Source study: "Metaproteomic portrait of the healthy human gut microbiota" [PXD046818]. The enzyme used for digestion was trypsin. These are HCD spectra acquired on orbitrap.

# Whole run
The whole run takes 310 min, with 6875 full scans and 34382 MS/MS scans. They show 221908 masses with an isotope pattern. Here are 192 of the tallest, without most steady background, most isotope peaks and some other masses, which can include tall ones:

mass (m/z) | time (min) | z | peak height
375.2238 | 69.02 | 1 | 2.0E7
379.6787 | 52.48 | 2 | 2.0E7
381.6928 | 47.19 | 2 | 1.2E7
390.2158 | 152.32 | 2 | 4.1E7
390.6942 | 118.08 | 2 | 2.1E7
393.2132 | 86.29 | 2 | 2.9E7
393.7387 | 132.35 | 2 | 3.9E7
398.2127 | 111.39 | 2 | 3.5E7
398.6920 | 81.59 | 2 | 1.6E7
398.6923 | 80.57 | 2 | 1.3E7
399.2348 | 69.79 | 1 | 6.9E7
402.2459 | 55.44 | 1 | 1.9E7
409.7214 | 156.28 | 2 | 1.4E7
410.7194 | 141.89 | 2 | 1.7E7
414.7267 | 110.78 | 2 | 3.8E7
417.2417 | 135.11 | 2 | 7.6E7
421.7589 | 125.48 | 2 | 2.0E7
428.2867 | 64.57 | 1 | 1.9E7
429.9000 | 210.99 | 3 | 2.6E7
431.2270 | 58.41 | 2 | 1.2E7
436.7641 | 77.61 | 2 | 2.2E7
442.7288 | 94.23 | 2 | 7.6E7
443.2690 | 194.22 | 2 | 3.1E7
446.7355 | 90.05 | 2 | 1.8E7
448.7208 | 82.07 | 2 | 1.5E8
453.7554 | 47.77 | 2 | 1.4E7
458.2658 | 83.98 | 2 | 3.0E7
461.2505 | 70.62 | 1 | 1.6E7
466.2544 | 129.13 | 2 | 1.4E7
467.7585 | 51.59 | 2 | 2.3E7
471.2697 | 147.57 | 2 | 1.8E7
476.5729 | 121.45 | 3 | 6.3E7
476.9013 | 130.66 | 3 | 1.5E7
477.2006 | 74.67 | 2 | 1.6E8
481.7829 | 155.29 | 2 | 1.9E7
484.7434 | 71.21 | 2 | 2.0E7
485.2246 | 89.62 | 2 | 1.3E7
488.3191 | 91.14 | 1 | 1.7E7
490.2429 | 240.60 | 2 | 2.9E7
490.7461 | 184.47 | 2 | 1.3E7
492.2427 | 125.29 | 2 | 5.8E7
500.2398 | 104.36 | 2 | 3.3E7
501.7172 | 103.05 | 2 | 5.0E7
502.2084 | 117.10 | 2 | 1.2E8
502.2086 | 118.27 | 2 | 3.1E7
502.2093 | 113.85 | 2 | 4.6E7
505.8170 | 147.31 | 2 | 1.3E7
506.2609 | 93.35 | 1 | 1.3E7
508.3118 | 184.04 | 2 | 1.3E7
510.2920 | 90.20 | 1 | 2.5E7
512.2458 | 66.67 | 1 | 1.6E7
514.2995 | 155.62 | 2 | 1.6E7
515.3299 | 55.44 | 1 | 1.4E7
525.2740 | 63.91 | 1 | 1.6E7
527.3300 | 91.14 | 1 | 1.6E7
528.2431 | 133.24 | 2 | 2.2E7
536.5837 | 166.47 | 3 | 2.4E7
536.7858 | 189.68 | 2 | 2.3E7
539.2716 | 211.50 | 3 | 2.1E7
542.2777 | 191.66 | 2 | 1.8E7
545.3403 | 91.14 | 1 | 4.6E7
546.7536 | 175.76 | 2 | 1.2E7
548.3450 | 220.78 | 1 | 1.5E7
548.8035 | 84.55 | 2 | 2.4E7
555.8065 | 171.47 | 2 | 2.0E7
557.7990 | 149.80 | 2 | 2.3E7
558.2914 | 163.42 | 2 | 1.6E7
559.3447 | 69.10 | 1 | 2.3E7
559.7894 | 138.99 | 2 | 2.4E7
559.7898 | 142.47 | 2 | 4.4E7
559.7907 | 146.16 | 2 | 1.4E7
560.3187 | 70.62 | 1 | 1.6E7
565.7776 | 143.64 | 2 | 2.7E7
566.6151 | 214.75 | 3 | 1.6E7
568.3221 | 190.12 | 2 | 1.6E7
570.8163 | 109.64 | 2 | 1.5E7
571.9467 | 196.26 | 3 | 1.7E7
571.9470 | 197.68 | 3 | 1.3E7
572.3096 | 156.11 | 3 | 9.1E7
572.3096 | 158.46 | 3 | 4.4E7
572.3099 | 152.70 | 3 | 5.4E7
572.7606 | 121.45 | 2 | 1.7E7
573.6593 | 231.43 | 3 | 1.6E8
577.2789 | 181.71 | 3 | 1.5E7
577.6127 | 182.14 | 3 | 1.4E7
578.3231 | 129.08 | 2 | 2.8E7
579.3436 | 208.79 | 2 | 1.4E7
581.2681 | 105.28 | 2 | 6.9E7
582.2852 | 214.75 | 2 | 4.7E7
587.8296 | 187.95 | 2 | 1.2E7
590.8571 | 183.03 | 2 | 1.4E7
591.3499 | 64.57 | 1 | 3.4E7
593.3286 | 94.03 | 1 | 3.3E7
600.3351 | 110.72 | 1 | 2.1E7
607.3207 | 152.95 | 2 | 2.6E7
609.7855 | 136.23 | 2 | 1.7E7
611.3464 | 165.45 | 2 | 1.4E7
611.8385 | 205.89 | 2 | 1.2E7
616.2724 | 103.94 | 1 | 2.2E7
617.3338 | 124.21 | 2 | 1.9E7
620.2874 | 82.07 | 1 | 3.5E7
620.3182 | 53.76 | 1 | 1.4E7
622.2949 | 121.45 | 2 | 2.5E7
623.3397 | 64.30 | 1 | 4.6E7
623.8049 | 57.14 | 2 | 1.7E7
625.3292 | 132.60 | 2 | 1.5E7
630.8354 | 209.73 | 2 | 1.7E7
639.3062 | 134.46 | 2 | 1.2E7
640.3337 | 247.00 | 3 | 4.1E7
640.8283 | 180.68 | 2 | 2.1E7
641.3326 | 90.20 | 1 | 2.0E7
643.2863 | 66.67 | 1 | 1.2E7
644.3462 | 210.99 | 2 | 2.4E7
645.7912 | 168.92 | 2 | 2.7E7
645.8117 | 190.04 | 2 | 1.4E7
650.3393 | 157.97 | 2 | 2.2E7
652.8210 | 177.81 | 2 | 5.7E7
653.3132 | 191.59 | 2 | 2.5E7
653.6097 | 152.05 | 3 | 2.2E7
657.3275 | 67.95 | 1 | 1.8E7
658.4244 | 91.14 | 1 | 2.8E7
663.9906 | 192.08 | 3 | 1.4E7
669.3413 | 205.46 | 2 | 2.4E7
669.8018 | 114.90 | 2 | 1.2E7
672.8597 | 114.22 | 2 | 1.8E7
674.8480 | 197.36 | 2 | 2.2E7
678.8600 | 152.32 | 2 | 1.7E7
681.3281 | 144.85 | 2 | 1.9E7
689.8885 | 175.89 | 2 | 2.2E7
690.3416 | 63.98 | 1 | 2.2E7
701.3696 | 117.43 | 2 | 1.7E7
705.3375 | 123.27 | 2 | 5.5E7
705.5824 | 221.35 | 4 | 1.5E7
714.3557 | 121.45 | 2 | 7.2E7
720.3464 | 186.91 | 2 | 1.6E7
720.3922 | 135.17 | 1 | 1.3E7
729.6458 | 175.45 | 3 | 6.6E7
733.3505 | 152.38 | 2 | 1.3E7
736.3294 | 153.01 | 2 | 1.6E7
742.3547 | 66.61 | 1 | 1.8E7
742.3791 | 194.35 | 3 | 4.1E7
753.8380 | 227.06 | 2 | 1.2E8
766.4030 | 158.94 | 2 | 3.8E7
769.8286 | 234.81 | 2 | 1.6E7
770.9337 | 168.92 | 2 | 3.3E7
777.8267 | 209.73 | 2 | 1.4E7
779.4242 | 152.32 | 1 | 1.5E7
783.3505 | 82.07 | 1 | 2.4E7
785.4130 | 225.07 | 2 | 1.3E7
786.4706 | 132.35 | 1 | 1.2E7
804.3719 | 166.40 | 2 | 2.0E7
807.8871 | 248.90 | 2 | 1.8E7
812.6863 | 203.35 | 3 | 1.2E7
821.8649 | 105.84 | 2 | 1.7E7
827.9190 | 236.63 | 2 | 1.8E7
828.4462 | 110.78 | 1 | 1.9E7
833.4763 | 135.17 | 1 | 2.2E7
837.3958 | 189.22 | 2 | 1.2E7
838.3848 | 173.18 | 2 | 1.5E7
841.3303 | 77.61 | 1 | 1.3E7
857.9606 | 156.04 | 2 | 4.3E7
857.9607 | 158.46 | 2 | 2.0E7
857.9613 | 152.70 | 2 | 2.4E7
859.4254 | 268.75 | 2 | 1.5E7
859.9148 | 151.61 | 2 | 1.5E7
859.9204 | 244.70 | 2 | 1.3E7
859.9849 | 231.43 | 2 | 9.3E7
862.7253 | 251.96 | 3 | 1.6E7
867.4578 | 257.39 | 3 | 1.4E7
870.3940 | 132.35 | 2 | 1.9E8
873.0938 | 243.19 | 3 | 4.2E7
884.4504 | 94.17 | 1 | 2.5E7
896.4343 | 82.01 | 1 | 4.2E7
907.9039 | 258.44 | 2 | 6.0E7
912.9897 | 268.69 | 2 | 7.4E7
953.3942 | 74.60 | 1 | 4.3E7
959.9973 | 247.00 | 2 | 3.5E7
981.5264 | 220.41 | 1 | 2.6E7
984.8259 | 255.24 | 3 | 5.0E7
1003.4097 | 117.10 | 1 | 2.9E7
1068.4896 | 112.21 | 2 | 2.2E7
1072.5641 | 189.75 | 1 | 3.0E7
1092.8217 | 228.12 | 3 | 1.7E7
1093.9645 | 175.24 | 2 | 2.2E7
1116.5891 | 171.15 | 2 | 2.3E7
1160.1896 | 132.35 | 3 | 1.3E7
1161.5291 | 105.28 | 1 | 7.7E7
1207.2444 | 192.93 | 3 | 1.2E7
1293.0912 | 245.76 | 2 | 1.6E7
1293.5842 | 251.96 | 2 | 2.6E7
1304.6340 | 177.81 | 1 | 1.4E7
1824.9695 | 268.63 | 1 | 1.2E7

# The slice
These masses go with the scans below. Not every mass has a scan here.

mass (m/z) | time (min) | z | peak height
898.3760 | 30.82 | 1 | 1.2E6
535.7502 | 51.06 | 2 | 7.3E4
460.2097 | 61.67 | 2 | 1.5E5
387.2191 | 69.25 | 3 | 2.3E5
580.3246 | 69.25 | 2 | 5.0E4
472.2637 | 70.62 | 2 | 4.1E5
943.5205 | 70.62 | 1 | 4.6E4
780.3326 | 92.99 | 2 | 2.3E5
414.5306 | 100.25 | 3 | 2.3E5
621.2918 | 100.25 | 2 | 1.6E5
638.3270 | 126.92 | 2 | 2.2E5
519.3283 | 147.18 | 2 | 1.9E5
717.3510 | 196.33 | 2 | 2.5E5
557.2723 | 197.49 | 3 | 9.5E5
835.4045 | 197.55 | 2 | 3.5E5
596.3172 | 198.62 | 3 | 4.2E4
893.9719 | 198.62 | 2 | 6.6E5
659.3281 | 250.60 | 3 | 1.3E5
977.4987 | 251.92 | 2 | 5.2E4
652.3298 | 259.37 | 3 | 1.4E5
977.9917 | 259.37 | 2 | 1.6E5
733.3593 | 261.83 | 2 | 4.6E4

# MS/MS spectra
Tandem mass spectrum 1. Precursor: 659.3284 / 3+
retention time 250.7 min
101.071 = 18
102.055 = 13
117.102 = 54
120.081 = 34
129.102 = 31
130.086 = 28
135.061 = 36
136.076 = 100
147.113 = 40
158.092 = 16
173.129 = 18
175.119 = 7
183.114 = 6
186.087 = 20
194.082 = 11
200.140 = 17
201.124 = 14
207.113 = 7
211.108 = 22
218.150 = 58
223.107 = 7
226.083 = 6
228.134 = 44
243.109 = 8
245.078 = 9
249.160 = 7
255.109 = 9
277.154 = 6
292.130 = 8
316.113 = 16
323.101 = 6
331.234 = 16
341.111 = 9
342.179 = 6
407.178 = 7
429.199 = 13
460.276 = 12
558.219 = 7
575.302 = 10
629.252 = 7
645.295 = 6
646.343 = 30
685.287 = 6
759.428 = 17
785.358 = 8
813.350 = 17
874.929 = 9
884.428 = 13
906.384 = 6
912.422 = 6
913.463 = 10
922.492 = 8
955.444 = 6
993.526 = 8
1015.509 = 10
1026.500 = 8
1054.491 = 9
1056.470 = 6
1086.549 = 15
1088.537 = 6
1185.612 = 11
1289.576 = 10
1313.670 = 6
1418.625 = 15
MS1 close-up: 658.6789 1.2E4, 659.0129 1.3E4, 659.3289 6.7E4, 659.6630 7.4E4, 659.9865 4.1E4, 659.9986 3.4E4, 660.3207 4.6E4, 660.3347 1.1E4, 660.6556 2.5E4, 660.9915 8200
Sequence: no confident match

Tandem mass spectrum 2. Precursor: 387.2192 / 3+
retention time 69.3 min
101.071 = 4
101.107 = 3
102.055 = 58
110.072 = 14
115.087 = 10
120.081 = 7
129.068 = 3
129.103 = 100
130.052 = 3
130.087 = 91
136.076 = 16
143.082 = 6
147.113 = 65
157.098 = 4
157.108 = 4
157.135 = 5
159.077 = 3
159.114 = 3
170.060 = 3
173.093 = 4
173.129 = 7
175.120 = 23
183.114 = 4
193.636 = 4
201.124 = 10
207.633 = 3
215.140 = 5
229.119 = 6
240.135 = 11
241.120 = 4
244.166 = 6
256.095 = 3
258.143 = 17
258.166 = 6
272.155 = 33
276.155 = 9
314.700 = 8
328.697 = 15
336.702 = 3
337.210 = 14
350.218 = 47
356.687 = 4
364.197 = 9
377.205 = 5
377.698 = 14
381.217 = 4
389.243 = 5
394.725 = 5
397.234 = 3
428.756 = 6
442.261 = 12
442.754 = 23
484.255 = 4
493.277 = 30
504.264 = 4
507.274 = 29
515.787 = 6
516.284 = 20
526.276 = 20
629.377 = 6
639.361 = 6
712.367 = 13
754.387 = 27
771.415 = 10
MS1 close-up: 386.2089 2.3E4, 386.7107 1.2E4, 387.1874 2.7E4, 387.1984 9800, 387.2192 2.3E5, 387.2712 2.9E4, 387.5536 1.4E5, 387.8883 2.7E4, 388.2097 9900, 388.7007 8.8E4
Sequence: RRTELDIEK (99%)
Fragment assignments: 129.10 [y1-H2O+] | 130.09 [y1-NH3+] | 147.11 [y1+] | 102.06 [imm. E] | 272.16 [b4++] | 493.28 [y8-H2O++] | 507.27 [b8++] | 754.39 [b6-NH3+] | 442.75 [b7++] | 526.28 [b4-NH3+] | 258.14 [y2-H2O+] | 328.70 [b5++] | 377.70 [b6-NH3++] | 201.12 [int. LD-CO] | 771.42 [b6+] | 276.16 [y2+] | 229.12 [int. LD] | 639.36 [b5-NH3+] | 377.21 [b6-H2O++] | 389.24 [y3+] | 157.11 [b2++] | 504.26 [y4+] | 381.22 [p-H2O+++] | 101.11 [imm. K] | 397.23 [b3-NH3+] | 207.63 [b3++]

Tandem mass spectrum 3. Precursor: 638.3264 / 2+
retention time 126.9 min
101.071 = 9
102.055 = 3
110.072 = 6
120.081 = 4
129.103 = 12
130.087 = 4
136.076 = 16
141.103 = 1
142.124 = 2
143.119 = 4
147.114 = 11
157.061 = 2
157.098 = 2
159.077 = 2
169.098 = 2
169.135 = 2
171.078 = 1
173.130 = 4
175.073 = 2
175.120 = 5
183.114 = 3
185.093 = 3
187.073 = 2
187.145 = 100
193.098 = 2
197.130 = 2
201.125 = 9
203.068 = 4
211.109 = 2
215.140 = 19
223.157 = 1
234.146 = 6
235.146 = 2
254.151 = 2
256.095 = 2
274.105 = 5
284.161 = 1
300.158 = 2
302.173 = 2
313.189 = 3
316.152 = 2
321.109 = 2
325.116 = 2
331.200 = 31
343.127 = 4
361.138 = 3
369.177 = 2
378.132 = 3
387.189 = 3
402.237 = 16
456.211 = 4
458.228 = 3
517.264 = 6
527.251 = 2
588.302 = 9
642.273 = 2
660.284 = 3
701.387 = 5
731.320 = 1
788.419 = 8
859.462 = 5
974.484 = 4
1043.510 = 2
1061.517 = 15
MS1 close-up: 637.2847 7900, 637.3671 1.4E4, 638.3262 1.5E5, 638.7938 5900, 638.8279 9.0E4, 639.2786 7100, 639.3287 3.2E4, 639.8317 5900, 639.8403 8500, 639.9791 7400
Sequence: TLSDASLADAPSK (99%)
Fragment assignments: 187.15 [a2+] | 331.20 [y3+] | 215.14 [b2+] | 402.24 [y4+] | 1061.52 [y11+] | 129.10 [y1-H2O+] | 147.11 [y1+] | 201.13 [int. LS] | 588.30 [y6+] | 788.42 [y8+] | 517.26 [y5+] | 234.15 [y2+] | 701.39 [y7+] | 274.11 [int. SDA] | 859.46 [y9+] | 130.09 [y1-NH3+] | 173.13 [int. LS-CO] | 974.48 [y10+] | 203.07 [int. SD] | 387.19 [int. LSDA] | 361.14 [int. SDAS] | 313.19 [y3-H2O+] | 185.09 [int. PS] | 183.11 [int. LS-H2O] | 256.10 [int. SDA-H2O] | 197.13 [b2-H2O+] | 157.10 [int. PS-CO] | 302.17 [b3+] | 300.16 [int. LAD] | 1043.51 [y11-H2O+] | 169.10 [int. AP] | 159.08 [int. AS] | 175.07 [int. SD-CO] | 316.15 [int. LSD] | 187.07 [int. DA] | 284.16 [b3-H2O+] | 141.10 [int. AP-CO]

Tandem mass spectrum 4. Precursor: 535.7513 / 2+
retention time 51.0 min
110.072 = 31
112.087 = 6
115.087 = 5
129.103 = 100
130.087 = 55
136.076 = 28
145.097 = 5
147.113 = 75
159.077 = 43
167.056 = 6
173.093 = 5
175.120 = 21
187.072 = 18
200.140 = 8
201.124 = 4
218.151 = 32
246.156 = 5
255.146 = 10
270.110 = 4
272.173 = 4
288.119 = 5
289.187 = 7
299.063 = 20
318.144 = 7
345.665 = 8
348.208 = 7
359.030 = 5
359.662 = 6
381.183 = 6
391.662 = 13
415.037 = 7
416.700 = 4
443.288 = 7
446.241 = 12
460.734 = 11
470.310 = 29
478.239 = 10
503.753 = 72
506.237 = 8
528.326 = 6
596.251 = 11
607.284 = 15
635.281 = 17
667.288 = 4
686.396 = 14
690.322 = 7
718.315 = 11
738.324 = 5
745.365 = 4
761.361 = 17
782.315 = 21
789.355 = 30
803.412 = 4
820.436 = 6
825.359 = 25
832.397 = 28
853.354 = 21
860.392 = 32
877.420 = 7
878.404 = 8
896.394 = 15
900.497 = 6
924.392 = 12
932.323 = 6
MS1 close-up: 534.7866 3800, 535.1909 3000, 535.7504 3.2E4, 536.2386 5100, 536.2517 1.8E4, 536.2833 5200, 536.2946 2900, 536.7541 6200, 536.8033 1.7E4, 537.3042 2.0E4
Sequence: DAYREM[Oxidation]AAK (99%)
Fragment assignments: 129.10 [y1-H2O+] | 147.11 [y1+] | 503.75 [p-CH4SO++] | 130.09 [y1-NH3+] | 159.08 [a2+] | 860.39 [b8-CH4SO+] | 218.15 [y2+] | 789.36 [b7-CH4SO+] | 136.08 [imm. Y] | 825.36 [a7+] | 782.32 [b6+] | 853.35 [b7+] | 187.07 [b2+] | 635.28 [b5+] | 896.39 [a8+] | 607.28 [a5+] | 391.66 [b6++] | 446.24 [y8-CH4SO++] | 924.39 [b8+] | 718.32 [b6-CH4SO+] | 596.25 [int. YREM[Oxidation]] | 478.24 [y8++] | 506.24 [b4+] | 200.14 [y2-H2O+] | 289.19 [y3+] | 318.14 [b5++] | 820.44 [y7-CH4SO+] | 112.09 [imm. R-NH3] | 201.12 [y2-NH3+]

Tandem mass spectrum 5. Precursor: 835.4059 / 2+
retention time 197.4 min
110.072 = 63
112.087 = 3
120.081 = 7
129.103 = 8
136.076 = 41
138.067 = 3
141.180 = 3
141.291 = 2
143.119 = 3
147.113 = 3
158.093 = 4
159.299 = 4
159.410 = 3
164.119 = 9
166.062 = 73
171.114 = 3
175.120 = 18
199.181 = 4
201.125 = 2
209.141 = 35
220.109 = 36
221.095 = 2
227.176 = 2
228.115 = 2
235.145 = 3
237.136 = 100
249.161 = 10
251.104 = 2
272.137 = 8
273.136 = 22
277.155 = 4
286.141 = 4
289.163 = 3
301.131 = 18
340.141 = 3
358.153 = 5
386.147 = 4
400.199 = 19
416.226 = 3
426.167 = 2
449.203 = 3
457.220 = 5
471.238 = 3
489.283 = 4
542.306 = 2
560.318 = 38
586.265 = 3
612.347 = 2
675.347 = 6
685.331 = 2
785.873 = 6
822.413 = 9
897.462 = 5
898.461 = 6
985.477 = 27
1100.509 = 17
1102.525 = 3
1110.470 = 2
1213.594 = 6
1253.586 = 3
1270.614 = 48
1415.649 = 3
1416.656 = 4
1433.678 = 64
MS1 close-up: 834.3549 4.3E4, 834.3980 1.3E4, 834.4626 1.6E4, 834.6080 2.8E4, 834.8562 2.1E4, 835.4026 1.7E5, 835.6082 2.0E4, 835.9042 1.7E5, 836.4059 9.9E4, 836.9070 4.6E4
Sequence: VHYGLDYFDASINR (99%)
Fragment assignments: 237.14 [b2+] | 1433.68 [y12+] | 110.07 [imm. H] | 1270.61 [y11+] | 136.08 [imm. Y] | 560.32 [y5+] | 209.14 [a2+] | 985.48 [y8+] | 273.14 [int. HY-CO] | 400.20 [b3+] | 301.13 [int. HY] | 175.12 [y1+] | 1100.51 [y9+] | 822.41 [y7+] | 272.14 [y2-NH3+] | 120.08 [imm. F] | 1213.59 [y10+] | 675.35 [y6+] | 785.87 [y13++] | 358.15 [int. HYG] | 457.22 [b4+] | 286.14 [int. GLD] | 1416.66 [y12-NH3+] | 158.09 [y1-NH3+] | 489.28 [y4+] | 449.20 [int. YGLD] | 143.12 [int. GL-CO] | 289.16 [y2+] | 171.11 [int. GL] | 112.09 [imm. R-NH3] | 471.24 [int. HYGL] | 1253.59 [y11-NH3+] | 201.13 [int. SI] | 221.10 [int. YG] | 542.31 [y5-H2O+] | 426.17 [int. DYF] | 685.33 [b6+]

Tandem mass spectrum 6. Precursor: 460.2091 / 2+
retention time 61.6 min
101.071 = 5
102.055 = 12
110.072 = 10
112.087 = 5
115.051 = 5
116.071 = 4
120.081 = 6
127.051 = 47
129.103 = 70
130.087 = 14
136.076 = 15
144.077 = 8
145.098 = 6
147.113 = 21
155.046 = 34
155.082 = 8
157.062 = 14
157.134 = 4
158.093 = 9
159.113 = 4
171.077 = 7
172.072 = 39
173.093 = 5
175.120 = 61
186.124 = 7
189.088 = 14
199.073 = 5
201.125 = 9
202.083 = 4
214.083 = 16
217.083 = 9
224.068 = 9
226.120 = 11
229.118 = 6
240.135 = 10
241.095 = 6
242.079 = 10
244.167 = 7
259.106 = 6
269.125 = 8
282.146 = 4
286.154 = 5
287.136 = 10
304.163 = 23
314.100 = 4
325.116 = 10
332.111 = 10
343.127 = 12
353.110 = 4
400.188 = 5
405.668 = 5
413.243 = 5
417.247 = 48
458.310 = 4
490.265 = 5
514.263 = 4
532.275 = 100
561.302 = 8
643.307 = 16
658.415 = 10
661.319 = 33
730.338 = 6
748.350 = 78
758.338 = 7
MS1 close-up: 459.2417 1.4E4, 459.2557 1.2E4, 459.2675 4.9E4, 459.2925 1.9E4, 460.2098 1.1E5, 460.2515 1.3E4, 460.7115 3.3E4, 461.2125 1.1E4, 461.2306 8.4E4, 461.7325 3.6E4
Sequence: GNSEDLER (99%)
Fragment assignments: 532.28 [y4+] | 748.35 [y6+] | 175.12 [y1+] | 417.25 [y3+] | 172.07 [b2+] | 155.05 [b2-NH3+] | 661.32 [y5+] | 304.16 [y2+] | 643.31 [y5-H2O+] | 189.09 [int. SE-CO] | 102.06 [imm. E] | 332.11 [int. SED] | 287.14 [y2-NH3+] | 242.08 [b3-NH3+] | 201.13 [int. DL-CO] | 158.09 [y1-NH3+] | 217.08 [int. SE] | 144.08 [a2+] | 229.12 [int. DL] | 259.11 [b3+] | 241.10 [b3-H2O+] | 730.34 [y6-H2O+] | 199.07 [int. SE-H2O] | 112.09 [imm. R-NH3] | 286.15 [y2-H2O+] | 514.26 [y4-H2O+] | 314.10 [int. SED-H2O] | 202.08 [int. NS]

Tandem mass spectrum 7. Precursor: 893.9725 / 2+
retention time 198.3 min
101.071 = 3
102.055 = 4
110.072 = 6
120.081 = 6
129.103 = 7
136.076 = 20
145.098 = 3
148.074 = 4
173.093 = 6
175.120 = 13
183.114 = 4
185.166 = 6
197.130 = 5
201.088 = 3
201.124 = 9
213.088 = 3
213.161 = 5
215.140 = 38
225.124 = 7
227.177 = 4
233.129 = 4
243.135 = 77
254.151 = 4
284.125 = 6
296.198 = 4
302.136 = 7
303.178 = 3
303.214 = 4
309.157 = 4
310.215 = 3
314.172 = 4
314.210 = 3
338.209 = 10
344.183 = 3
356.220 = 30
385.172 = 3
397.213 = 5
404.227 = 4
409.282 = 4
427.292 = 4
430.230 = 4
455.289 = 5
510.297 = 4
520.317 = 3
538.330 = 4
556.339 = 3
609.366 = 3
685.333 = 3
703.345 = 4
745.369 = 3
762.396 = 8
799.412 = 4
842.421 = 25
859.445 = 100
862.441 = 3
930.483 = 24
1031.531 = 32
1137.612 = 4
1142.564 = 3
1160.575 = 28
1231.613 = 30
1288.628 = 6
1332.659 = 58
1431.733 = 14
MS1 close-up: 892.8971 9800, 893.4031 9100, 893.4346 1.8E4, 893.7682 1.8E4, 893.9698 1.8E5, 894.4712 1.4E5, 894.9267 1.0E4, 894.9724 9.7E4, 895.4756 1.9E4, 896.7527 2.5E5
Sequence: ELLVTAETAPPNFTQR (99%)
Fragment assignments: 859.45 [y7+] | 243.14 [b2+] | 1332.66 [y12+] | 215.14 [a2+] | 1031.53 [y9+] | 356.22 [b3+] | 1231.61 [y11+] | 1160.58 [y10+] | 842.42 [y7-NH3+] | 930.48 [y8+] | 1431.73 [y13+] | 175.12 [y1+] | 338.21 [b3-H2O+] | 201.12 [int. VT] | 762.40 [y6+] | 302.14 [int. TAE] | 225.12 [b2-H2O+] | 284.13 [int. TAE-H2O] | 173.09 [int. TA] | 185.17 [int. LV-CO] | 120.08 [imm. F] | 213.16 [int. LV] | 455.29 [b4+] | 309.16 [int. PPN] | 296.20 [int. LVT-H2O] | 227.18 [int. LL] | 183.11 [int. VT-H2O] | 404.23 [y3+] | 102.06 [a1+] | 538.33 [b5-H2O+] | 427.29 [a4+] | 556.34 [b5+] | 314.21 [int. LVT] | 1142.56 [y10-H2O+] | 685.33 [int. PPNFTQ] | 609.37 [b6-H2O+] | 201.09 [int. AE] | 745.37 [y6-NH3+] | 145.10 [int. TA-CO] | 303.18 [y2+] | 101.07 [imm. Q]

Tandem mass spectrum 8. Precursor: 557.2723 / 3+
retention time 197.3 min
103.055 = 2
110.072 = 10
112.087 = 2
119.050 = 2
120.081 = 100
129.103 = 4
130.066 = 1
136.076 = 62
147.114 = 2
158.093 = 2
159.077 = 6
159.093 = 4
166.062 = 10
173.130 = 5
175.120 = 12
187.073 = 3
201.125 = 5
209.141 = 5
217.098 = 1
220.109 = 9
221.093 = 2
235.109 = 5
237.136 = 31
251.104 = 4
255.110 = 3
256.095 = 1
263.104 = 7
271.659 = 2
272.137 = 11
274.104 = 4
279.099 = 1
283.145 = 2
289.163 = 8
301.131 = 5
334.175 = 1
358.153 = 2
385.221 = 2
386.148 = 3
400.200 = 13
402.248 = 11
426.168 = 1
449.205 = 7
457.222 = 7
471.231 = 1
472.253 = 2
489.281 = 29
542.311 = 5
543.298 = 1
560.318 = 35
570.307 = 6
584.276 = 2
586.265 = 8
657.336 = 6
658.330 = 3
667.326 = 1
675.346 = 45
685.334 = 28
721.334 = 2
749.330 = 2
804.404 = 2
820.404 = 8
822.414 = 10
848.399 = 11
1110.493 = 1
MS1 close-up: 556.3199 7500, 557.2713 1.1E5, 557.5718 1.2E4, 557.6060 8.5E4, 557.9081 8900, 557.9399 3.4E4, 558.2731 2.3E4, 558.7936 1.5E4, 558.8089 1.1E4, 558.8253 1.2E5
Same neutral mass as scan 5, at another charge and at about the same time. Shared peaks include that scan's b4+, b6+, y1+, y2+, y4+, y5+, y6+ and y7+.
Sequence: VHYGLDYFDASINR (99%)
Fragment assignments: 120.08 [imm. F] | 136.08 [imm. Y] | 675.35 [y6+] | 560.32 [y5+] | 237.14 [b2+] | 489.28 [y4+] | 685.33 [b6+] | 400.20 [b3+] | 175.12 [y1+] | 272.14 [y2-NH3+] | 848.40 [b7+] | 402.25 [y3+] | 822.41 [y7+] | 110.07 [imm. H] | 220.11 [b4-H2O++] | 289.16 [y2+] | 820.40 [a7+] | 457.22 [b4+] | 263.10 [int. FD] | 449.21 [int. YGLD] | 657.34 [y6-H2O+] | 159.08 [int. AS] | 570.31 [b5+] | 235.11 [int. FD-CO] | 209.14 [a2+] | 173.13 [int. SI-CO] | 542.31 [y5-H2O+] | 201.13 [int. SI] | 301.13 [int. HY] | 251.10 [int. DY-CO] | 274.10 [int. DAS] | 187.07 [int. DA] | 385.22 [y3-NH3+] | 804.40 [y7-H2O+] | 158.09 [y1-NH3+] | 472.25 [y4-NH3+] | 358.15 [int. HYG] | 112.09 [imm. R-NH3] | 221.09 [int. YG] | 271.66 [y5-H2O++] | 667.33 [b6-H2O+] | 1110.49 [b9+] | 256.10 [int. DAS-H2O] | 279.10 [int. DY] | 426.17 [int. DYF]

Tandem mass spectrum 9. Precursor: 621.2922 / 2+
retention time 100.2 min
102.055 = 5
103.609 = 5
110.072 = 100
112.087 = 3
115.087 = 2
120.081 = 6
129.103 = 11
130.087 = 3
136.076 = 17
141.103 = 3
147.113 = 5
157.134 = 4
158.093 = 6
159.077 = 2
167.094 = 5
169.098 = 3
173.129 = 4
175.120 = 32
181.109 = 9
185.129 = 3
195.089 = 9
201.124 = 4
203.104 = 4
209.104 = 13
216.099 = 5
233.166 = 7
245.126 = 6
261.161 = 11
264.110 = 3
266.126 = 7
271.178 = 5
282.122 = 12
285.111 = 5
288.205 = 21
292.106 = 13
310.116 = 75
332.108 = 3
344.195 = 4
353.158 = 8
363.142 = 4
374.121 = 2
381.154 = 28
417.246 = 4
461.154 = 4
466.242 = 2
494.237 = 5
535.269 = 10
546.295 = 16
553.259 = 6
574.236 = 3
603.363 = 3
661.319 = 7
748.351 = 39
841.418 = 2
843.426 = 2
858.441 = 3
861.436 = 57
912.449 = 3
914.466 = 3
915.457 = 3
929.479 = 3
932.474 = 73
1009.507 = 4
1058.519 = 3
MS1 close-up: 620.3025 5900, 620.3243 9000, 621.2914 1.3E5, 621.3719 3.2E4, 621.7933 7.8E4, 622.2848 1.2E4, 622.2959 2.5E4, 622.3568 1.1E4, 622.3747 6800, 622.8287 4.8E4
Sequence: DGHALSDEEIR (99%)
Fragment assignments: 110.07 [imm. H] | 310.12 [b3+] | 932.47 [y8+] | 861.44 [y7+] | 748.35 [y6+] | 175.12 [y1+] | 381.15 [b4+] | 288.21 [y2+] | 546.30 [y4+] | 209.10 [int. HA] | 292.11 [b3-H2O+] | 282.12 [a3+] | 535.27 [y9++] | 195.09 [int. GH] | 181.11 [int. HA-CO] | 353.16 [a4+] | 266.13 [int. GHA] | 661.32 [y5+] | 158.09 [y1-NH3+] | 494.24 [b5+] | 271.18 [y2-NH3+] | 102.06 [imm. E] | 167.09 [int. GH-CO] | 417.25 [y3+] | 461.15 [int. SDEE] | 173.13 [int. LS-CO] | 157.13 [int. AL-CO] | 363.14 [b4-H2O+] | 201.12 [int. LS] | 914.47 [y8-H2O+] | 185.13 [int. AL] | 332.11 [int. SDE] | 112.09 [imm. R-NH3] | 466.24 [a5+] | 374.12 [int. DEE] | 843.43 [y7-H2O+]

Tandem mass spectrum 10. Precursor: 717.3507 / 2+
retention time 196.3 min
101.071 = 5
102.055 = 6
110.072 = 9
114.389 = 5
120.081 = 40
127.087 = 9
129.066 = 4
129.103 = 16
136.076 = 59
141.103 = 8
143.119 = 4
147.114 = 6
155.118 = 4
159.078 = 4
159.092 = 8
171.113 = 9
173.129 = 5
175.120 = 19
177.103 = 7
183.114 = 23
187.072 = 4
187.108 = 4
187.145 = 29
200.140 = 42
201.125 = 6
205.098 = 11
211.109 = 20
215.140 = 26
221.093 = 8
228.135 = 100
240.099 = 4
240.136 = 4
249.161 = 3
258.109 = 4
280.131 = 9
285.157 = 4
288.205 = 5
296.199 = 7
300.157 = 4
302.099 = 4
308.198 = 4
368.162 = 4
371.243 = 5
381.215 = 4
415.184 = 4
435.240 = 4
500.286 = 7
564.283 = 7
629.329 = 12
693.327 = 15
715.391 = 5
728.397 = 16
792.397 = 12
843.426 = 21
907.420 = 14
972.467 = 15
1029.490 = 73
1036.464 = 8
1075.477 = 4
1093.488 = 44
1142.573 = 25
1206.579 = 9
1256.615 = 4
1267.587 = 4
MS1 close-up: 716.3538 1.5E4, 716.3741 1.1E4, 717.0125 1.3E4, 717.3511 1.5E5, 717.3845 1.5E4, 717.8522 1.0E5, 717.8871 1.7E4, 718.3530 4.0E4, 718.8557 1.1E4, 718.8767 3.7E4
Sequence: LNIGEDVEEM[Oxidation]LR (99%)
Fragment assignments: 228.14 [b2+] | 1029.49 [y9-CH4SO+] | 1093.49 [y9+] | 200.14 [a2+] | 1142.57 [y10-CH4SO+] | 843.43 [y7-CH4SO+] | 211.11 [b2-NH3+] | 175.12 [y1+] | 728.40 [y6-CH4SO+] | 693.33 [y5+] | 972.47 [y8-CH4SO+] | 907.42 [y7+] | 629.33 [y5-CH4SO+] | 792.40 [y6+] | 1206.58 [y10+] | 1036.46 [y8+] | 500.29 [y4-CH4SO+] | 564.28 [y4+] | 102.06 [imm. E] | 371.24 [y3-CH4SO+] | 288.21 [y2+] | 1075.48 [y9-H2O+] | 300.16 [int. IGE] | 1256.62 [y11-CH4SO+] | 302.10 [int. GED] | 435.24 [y3+] | 415.18 [int. IGED] | 381.22 [b4-NH3+] | 285.16 [int. NIG]

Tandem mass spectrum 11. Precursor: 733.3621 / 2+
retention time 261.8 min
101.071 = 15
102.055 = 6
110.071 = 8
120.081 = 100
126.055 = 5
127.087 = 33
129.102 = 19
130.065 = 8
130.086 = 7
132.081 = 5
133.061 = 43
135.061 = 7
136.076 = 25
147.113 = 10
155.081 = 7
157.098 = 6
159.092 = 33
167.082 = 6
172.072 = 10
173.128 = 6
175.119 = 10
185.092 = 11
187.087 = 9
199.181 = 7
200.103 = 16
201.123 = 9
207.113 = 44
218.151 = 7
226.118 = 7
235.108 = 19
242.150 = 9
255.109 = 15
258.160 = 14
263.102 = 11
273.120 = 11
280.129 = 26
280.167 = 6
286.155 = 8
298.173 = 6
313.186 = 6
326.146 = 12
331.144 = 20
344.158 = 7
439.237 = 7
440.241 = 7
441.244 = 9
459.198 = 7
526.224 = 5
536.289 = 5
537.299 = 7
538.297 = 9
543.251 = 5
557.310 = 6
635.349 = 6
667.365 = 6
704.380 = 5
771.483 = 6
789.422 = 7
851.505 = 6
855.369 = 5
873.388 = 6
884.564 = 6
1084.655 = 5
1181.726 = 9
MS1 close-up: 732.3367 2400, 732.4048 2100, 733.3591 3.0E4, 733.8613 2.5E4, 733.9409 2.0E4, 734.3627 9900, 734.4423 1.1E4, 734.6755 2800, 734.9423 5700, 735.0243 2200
Sequence: GNTAAQMAQILSFN (99%)
Fragment assignments: 120.08 [imm. F] | 133.06 [y1+] | 280.13 [y2+] | 331.14 [int. AQM] | 255.11 [b3-H2O+] | 101.07 [imm. Q] | 326.15 [b4-H2O+] | 273.12 [b3+] | 263.10 [y2-NH3+] | 172.07 [b2+] | 344.16 [b4+] | 313.19 [int. AQI] | 873.39 [b9+] | 526.22 [b6-NH3+] | 543.25 [b6+]

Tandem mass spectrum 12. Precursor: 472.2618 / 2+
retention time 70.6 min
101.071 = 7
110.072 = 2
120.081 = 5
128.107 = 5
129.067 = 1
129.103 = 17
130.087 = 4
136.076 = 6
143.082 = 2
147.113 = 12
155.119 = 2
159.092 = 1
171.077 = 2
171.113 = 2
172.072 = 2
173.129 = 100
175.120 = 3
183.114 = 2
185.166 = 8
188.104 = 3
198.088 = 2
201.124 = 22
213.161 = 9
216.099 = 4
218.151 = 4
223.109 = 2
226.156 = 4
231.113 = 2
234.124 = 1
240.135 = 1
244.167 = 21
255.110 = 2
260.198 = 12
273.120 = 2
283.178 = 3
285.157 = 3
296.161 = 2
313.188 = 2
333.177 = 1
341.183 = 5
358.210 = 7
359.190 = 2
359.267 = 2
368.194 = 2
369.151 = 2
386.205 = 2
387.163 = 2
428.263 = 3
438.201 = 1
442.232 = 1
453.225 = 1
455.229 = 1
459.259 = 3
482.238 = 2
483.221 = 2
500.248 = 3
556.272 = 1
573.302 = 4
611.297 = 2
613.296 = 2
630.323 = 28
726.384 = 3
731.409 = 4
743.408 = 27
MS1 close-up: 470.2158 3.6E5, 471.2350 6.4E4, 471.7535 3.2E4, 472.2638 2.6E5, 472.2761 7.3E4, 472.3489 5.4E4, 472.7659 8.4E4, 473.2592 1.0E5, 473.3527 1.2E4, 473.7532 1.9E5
Sequence: TVIGNTNPK (99%)
Fragment assignments: 173.13 [a2+] | 630.32 [y6+] | 743.41 [y7+] | 201.12 [b2+] | 244.17 [y2+] | 129.10 [y1-H2O+] | 147.11 [y1+] | 213.16 [int. VI] | 185.17 [int. VI-CO] | 358.21 [y3+] | 341.18 [y3-NH3+] | 216.10 [int. NT] | 130.09 [y1-NH3+] | 573.30 [y5+] | 226.16 [y2-H2O+] | 459.26 [y4+] | 188.10 [int. NT-CO] | 285.16 [int. IGN] | 726.38 [y7-NH3+] | 387.16 [int. GNTN] | 273.12 [int. GNT] | 613.30 [y6-NH3+] | 198.09 [int. NT-H2O] | 172.07 [int. GN] | 255.11 [int. GNT-H2O] | 183.11 [b2-H2O+] | 386.21 [int. IGNT] | 171.11 [int. IG] | 442.23 [y4-NH3+] | 556.27 [y5-NH3+]

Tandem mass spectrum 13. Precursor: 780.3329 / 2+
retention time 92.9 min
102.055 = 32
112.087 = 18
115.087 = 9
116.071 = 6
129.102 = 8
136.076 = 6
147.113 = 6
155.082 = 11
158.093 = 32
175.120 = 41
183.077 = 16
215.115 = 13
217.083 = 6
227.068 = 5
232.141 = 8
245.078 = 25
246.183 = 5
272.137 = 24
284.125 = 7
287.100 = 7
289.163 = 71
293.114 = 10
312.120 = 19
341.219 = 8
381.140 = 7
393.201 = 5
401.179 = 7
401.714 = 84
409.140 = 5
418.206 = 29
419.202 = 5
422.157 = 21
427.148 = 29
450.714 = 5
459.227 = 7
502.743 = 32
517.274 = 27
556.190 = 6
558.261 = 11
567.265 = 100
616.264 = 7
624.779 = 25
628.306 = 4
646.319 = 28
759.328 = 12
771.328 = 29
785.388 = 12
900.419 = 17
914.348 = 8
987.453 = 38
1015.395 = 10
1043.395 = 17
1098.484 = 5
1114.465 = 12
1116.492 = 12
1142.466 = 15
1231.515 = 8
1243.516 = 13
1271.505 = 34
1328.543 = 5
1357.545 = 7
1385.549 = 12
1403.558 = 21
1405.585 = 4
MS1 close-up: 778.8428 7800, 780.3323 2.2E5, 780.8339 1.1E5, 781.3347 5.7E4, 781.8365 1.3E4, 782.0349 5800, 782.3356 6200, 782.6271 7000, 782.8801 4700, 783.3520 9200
Sequence: [Gln->pyro-Glu]-QAEDESDREVEGGR (99%)
Fragment assignments: 567.27 [y10++] | 401.71 [y7++] | 289.16 [y3+] | 175.12 [y1+] | 987.45 [y9-NH3+] | 1271.51 [b11+] | 158.09 [y1-NH3+] | 502.74 [y9++] | 102.06 [imm. E] | 427.15 [b4+] | 771.33 [p-H2O++] | 418.21 [y4+] | 646.32 [y6+] | 517.27 [y5+] | 245.08 [int. ED] | 624.78 [y11++] | 272.14 [y3-NH3+] | 312.12 [b3+] | 112.09 [imm. R-NH3] | 900.42 [y8-NH3+] | 1043.40 [b9+] | 183.08 [b2+] | 1142.47 [b10+] | 215.12 [y2-NH3+] | 1243.52 [a11+] | 1116.49 [y10-NH3+] | 1114.47 [a10+] | 785.39 [y7-NH3+] | 1385.55 [b13+] | 558.26 [y10-H2O++] | 155.08 [a2+] | 1015.40 [a9+] | 914.35 [b8+] | 1231.52 [y11-NH3+] | 232.14 [y2+] | 616.26 [y11-NH3++] | 284.13 [a3+] | 401.18 [y4-NH3+] | 459.23 [y8++] | 556.19 [b5+] | 217.08 [int. ES] | 227.07 [int. ED-H2O] | 450.71 [y8-NH3++] | 393.20 [y7-NH3++] | 409.14 [b4-H2O+] | 628.31 [y6-H2O+]

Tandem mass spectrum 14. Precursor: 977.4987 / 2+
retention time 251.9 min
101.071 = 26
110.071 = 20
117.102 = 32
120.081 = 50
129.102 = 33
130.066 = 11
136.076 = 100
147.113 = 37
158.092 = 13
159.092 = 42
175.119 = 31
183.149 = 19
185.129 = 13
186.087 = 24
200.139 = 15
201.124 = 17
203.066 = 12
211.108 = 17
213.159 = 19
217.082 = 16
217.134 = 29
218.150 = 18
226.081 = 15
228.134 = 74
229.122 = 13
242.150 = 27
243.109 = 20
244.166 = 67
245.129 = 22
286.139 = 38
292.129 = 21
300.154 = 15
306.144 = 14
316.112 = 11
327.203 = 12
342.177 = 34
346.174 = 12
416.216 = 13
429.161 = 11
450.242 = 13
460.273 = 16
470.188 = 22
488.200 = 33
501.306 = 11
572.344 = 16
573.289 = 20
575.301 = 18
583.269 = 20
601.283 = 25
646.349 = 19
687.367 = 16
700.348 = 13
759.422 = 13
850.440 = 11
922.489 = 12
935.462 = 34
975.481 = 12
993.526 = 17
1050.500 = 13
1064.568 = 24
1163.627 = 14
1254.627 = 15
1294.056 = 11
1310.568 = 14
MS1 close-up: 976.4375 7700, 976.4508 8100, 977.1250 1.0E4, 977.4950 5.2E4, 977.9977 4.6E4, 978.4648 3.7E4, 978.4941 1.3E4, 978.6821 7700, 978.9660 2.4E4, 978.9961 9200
Sequence: VQNASYQVAAYLADEIAK (99%)
Fragment assignments: 136.08 [imm. Y] | 228.13 [b2+] | 147.11 [y1+] | 342.18 [b3+] | 129.10 [y1-H2O+] | 242.15 [int. VAA] | 101.07 [imm. Q] | 1064.57 [y10+] | 646.35 [y6+] | 575.30 [y5+] | 218.15 [y2+] | 211.11 [b2-NH3+] | 201.12 [y2-NH3+] | 993.53 [y9+] | 460.27 [y4+] | 200.14 [a2+] | 300.15 [int. LAD] | 306.14 [int. AAY] | 1163.63 [y11+] | 759.42 [y7+] | 922.49 [y8+] | 316.11 [int. ADE]

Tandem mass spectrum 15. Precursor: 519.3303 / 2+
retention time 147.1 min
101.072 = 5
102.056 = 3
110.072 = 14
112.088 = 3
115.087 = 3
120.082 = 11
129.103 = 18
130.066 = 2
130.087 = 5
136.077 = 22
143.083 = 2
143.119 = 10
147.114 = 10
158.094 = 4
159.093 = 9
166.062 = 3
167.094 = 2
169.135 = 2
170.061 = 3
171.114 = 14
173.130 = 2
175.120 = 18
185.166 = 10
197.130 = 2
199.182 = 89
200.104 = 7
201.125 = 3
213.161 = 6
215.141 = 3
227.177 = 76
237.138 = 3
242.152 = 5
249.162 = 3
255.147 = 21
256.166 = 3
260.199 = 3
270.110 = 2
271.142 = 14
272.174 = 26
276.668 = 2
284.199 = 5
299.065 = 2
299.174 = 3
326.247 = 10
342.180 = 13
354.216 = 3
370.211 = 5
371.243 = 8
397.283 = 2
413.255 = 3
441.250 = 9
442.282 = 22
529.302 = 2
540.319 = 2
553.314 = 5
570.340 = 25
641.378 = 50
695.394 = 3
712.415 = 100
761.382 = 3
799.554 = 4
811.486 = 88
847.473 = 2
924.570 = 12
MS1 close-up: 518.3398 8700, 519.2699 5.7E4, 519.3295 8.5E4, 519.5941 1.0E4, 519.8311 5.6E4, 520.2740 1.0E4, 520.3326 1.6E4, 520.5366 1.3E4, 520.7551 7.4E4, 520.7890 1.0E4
Sequence: LLVAAQAVPR (99%)
Fragment assignments: 712.42 [y7+] | 199.18 [a2+] | 811.49 [y8+] | 227.18 [b2+] | 641.38 [y6+] | 272.17 [y2+] | 570.34 [y5+] | 442.28 [y4+] | 255.15 [y2-NH3+] | 175.12 [y1+] | 271.14 [int. AAQ] | 171.11 [int. VA] | 342.18 [int. AAQA] | 924.57 [y9+] | 143.12 [int. VA-CO] | 185.17 [int. LV-CO] | 326.25 [b3+] | 371.24 [y3+] | 200.10 [int. AQ] | 213.16 [int. LV] | 553.31 [y5-NH3+] | 370.21 [int. VAAQ] | 101.07 [imm. Q] | 242.15 [int. VAA] | 284.20 [int. LVA] | 158.09 [y1-NH3+] | 115.09 [int. AA-CO] | 354.22 [y3-NH3+] | 112.09 [imm. R-NH3] | 695.39 [y7-NH3+] | 299.17 [int. QAV] | 143.08 [int. AA] | 397.28 [b4+] | 197.13 [int. VP] | 169.14 [int. VP-CO]

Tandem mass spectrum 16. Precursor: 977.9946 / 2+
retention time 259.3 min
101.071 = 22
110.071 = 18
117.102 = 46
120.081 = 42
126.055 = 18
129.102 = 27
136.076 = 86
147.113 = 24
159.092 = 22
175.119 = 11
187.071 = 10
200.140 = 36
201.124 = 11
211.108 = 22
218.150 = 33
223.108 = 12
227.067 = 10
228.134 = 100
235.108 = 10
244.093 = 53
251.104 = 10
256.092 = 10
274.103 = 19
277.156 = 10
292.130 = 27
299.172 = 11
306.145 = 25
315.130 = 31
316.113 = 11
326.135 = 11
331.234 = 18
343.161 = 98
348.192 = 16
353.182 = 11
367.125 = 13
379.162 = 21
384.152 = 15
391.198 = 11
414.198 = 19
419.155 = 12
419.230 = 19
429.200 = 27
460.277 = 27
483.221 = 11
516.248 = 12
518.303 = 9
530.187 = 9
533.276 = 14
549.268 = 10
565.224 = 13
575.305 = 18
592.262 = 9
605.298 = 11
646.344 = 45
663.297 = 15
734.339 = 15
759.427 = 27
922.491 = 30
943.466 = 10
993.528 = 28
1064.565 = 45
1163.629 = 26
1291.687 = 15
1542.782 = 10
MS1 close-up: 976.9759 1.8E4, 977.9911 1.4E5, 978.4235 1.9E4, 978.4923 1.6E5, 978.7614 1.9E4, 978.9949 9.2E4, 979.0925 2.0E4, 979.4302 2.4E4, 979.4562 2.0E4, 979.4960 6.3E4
Against scan 14, this peptide measures about 0.99 Da heavier. Shared peaks include that scan's y4+, y5+, y6+, y7+, y8+, y9+, y10+ and y11+. Shifted by that mass: scan 14's b3+ to 343.16.
Sequence: VQN[Deamidated]ASYQVAAYLADEIAK (99%)
Fragment assignments: 228.13 [b2+] | 343.16 [b3+] | 136.08 [imm. Y] | 244.09 [int. QN[Deamidated]] | 646.34 [y6+] | 1064.57 [y10+] | 200.14 [a2+] | 218.15 [y2+] | 315.13 [int. QN[Deamidated]A] | 922.49 [y8+] | 993.53 [y9+] | 429.20 [int. LADE] | 759.43 [y7+] | 460.28 [y4+] | 129.10 [y1-H2O+] | 292.13 [int. YQ] | 1163.63 [y11+] | 306.15 [int. AAY] | 147.11 [y1+] | 211.11 [b2-NH3+] | 101.07 [imm. Q] | 379.16 [int. SYQ] | 274.10 [int. N[Deamidated]AS] | 414.20 [b4+] | 419.23 [int. AAYL] | 575.31 [y5+] | 331.23 [y3+] | 348.19 [int. AYL] | 1291.69 [y12+] | 223.11 [int. SY-CO] | 201.12 [y2-NH3+] | 299.17 [int. QVA] | 326.14 [b3-NH3+] | 316.11 [int. ADE] | 483.22 [b5-H2O+] | 391.20 [int. YQV] | 235.11 [int. AY] | 187.07 [int. N[Deamidated]A] | 277.16 [int. YL] | 251.10 [int. SY] | 256.09 [int. N[Deamidated]AS-H2O]

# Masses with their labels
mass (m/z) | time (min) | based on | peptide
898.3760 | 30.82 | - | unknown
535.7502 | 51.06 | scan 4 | DAYREM[Oxidation]AAK
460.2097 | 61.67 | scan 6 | GNSEDLER
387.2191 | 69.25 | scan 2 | RRTELDIEK
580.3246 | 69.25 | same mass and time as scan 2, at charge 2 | RRTELDIEK
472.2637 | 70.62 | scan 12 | TVIGNTNPK
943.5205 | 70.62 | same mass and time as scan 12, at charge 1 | TVIGNTNPK
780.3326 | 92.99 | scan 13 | [Gln->pyro-Glu]-QAEDESDREVEGGR
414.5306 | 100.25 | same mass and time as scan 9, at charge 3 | DGHALSDEEIR
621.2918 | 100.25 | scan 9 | DGHALSDEEIR
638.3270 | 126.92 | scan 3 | TLSDASLADAPSK
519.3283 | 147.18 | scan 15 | LLVAAQAVPR
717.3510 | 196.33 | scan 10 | LNIGEDVEEM[Oxidation]LR
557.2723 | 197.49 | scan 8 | VHYGLDYFDASINR
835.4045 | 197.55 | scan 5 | VHYGLDYFDASINR
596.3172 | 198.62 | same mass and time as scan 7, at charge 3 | ELLVTAETAPPNFTQR
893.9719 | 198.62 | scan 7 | ELLVTAETAPPNFTQR
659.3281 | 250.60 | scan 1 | unknown
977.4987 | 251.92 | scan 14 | VQNASYQVAAYLADEIAK
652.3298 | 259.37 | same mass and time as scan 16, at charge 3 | VQN[Deamidated]ASYQVAAYLADEIAK
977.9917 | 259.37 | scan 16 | VQN[Deamidated]ASYQVAAYLADEIAK
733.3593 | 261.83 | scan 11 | GNTAAQMAQILSFN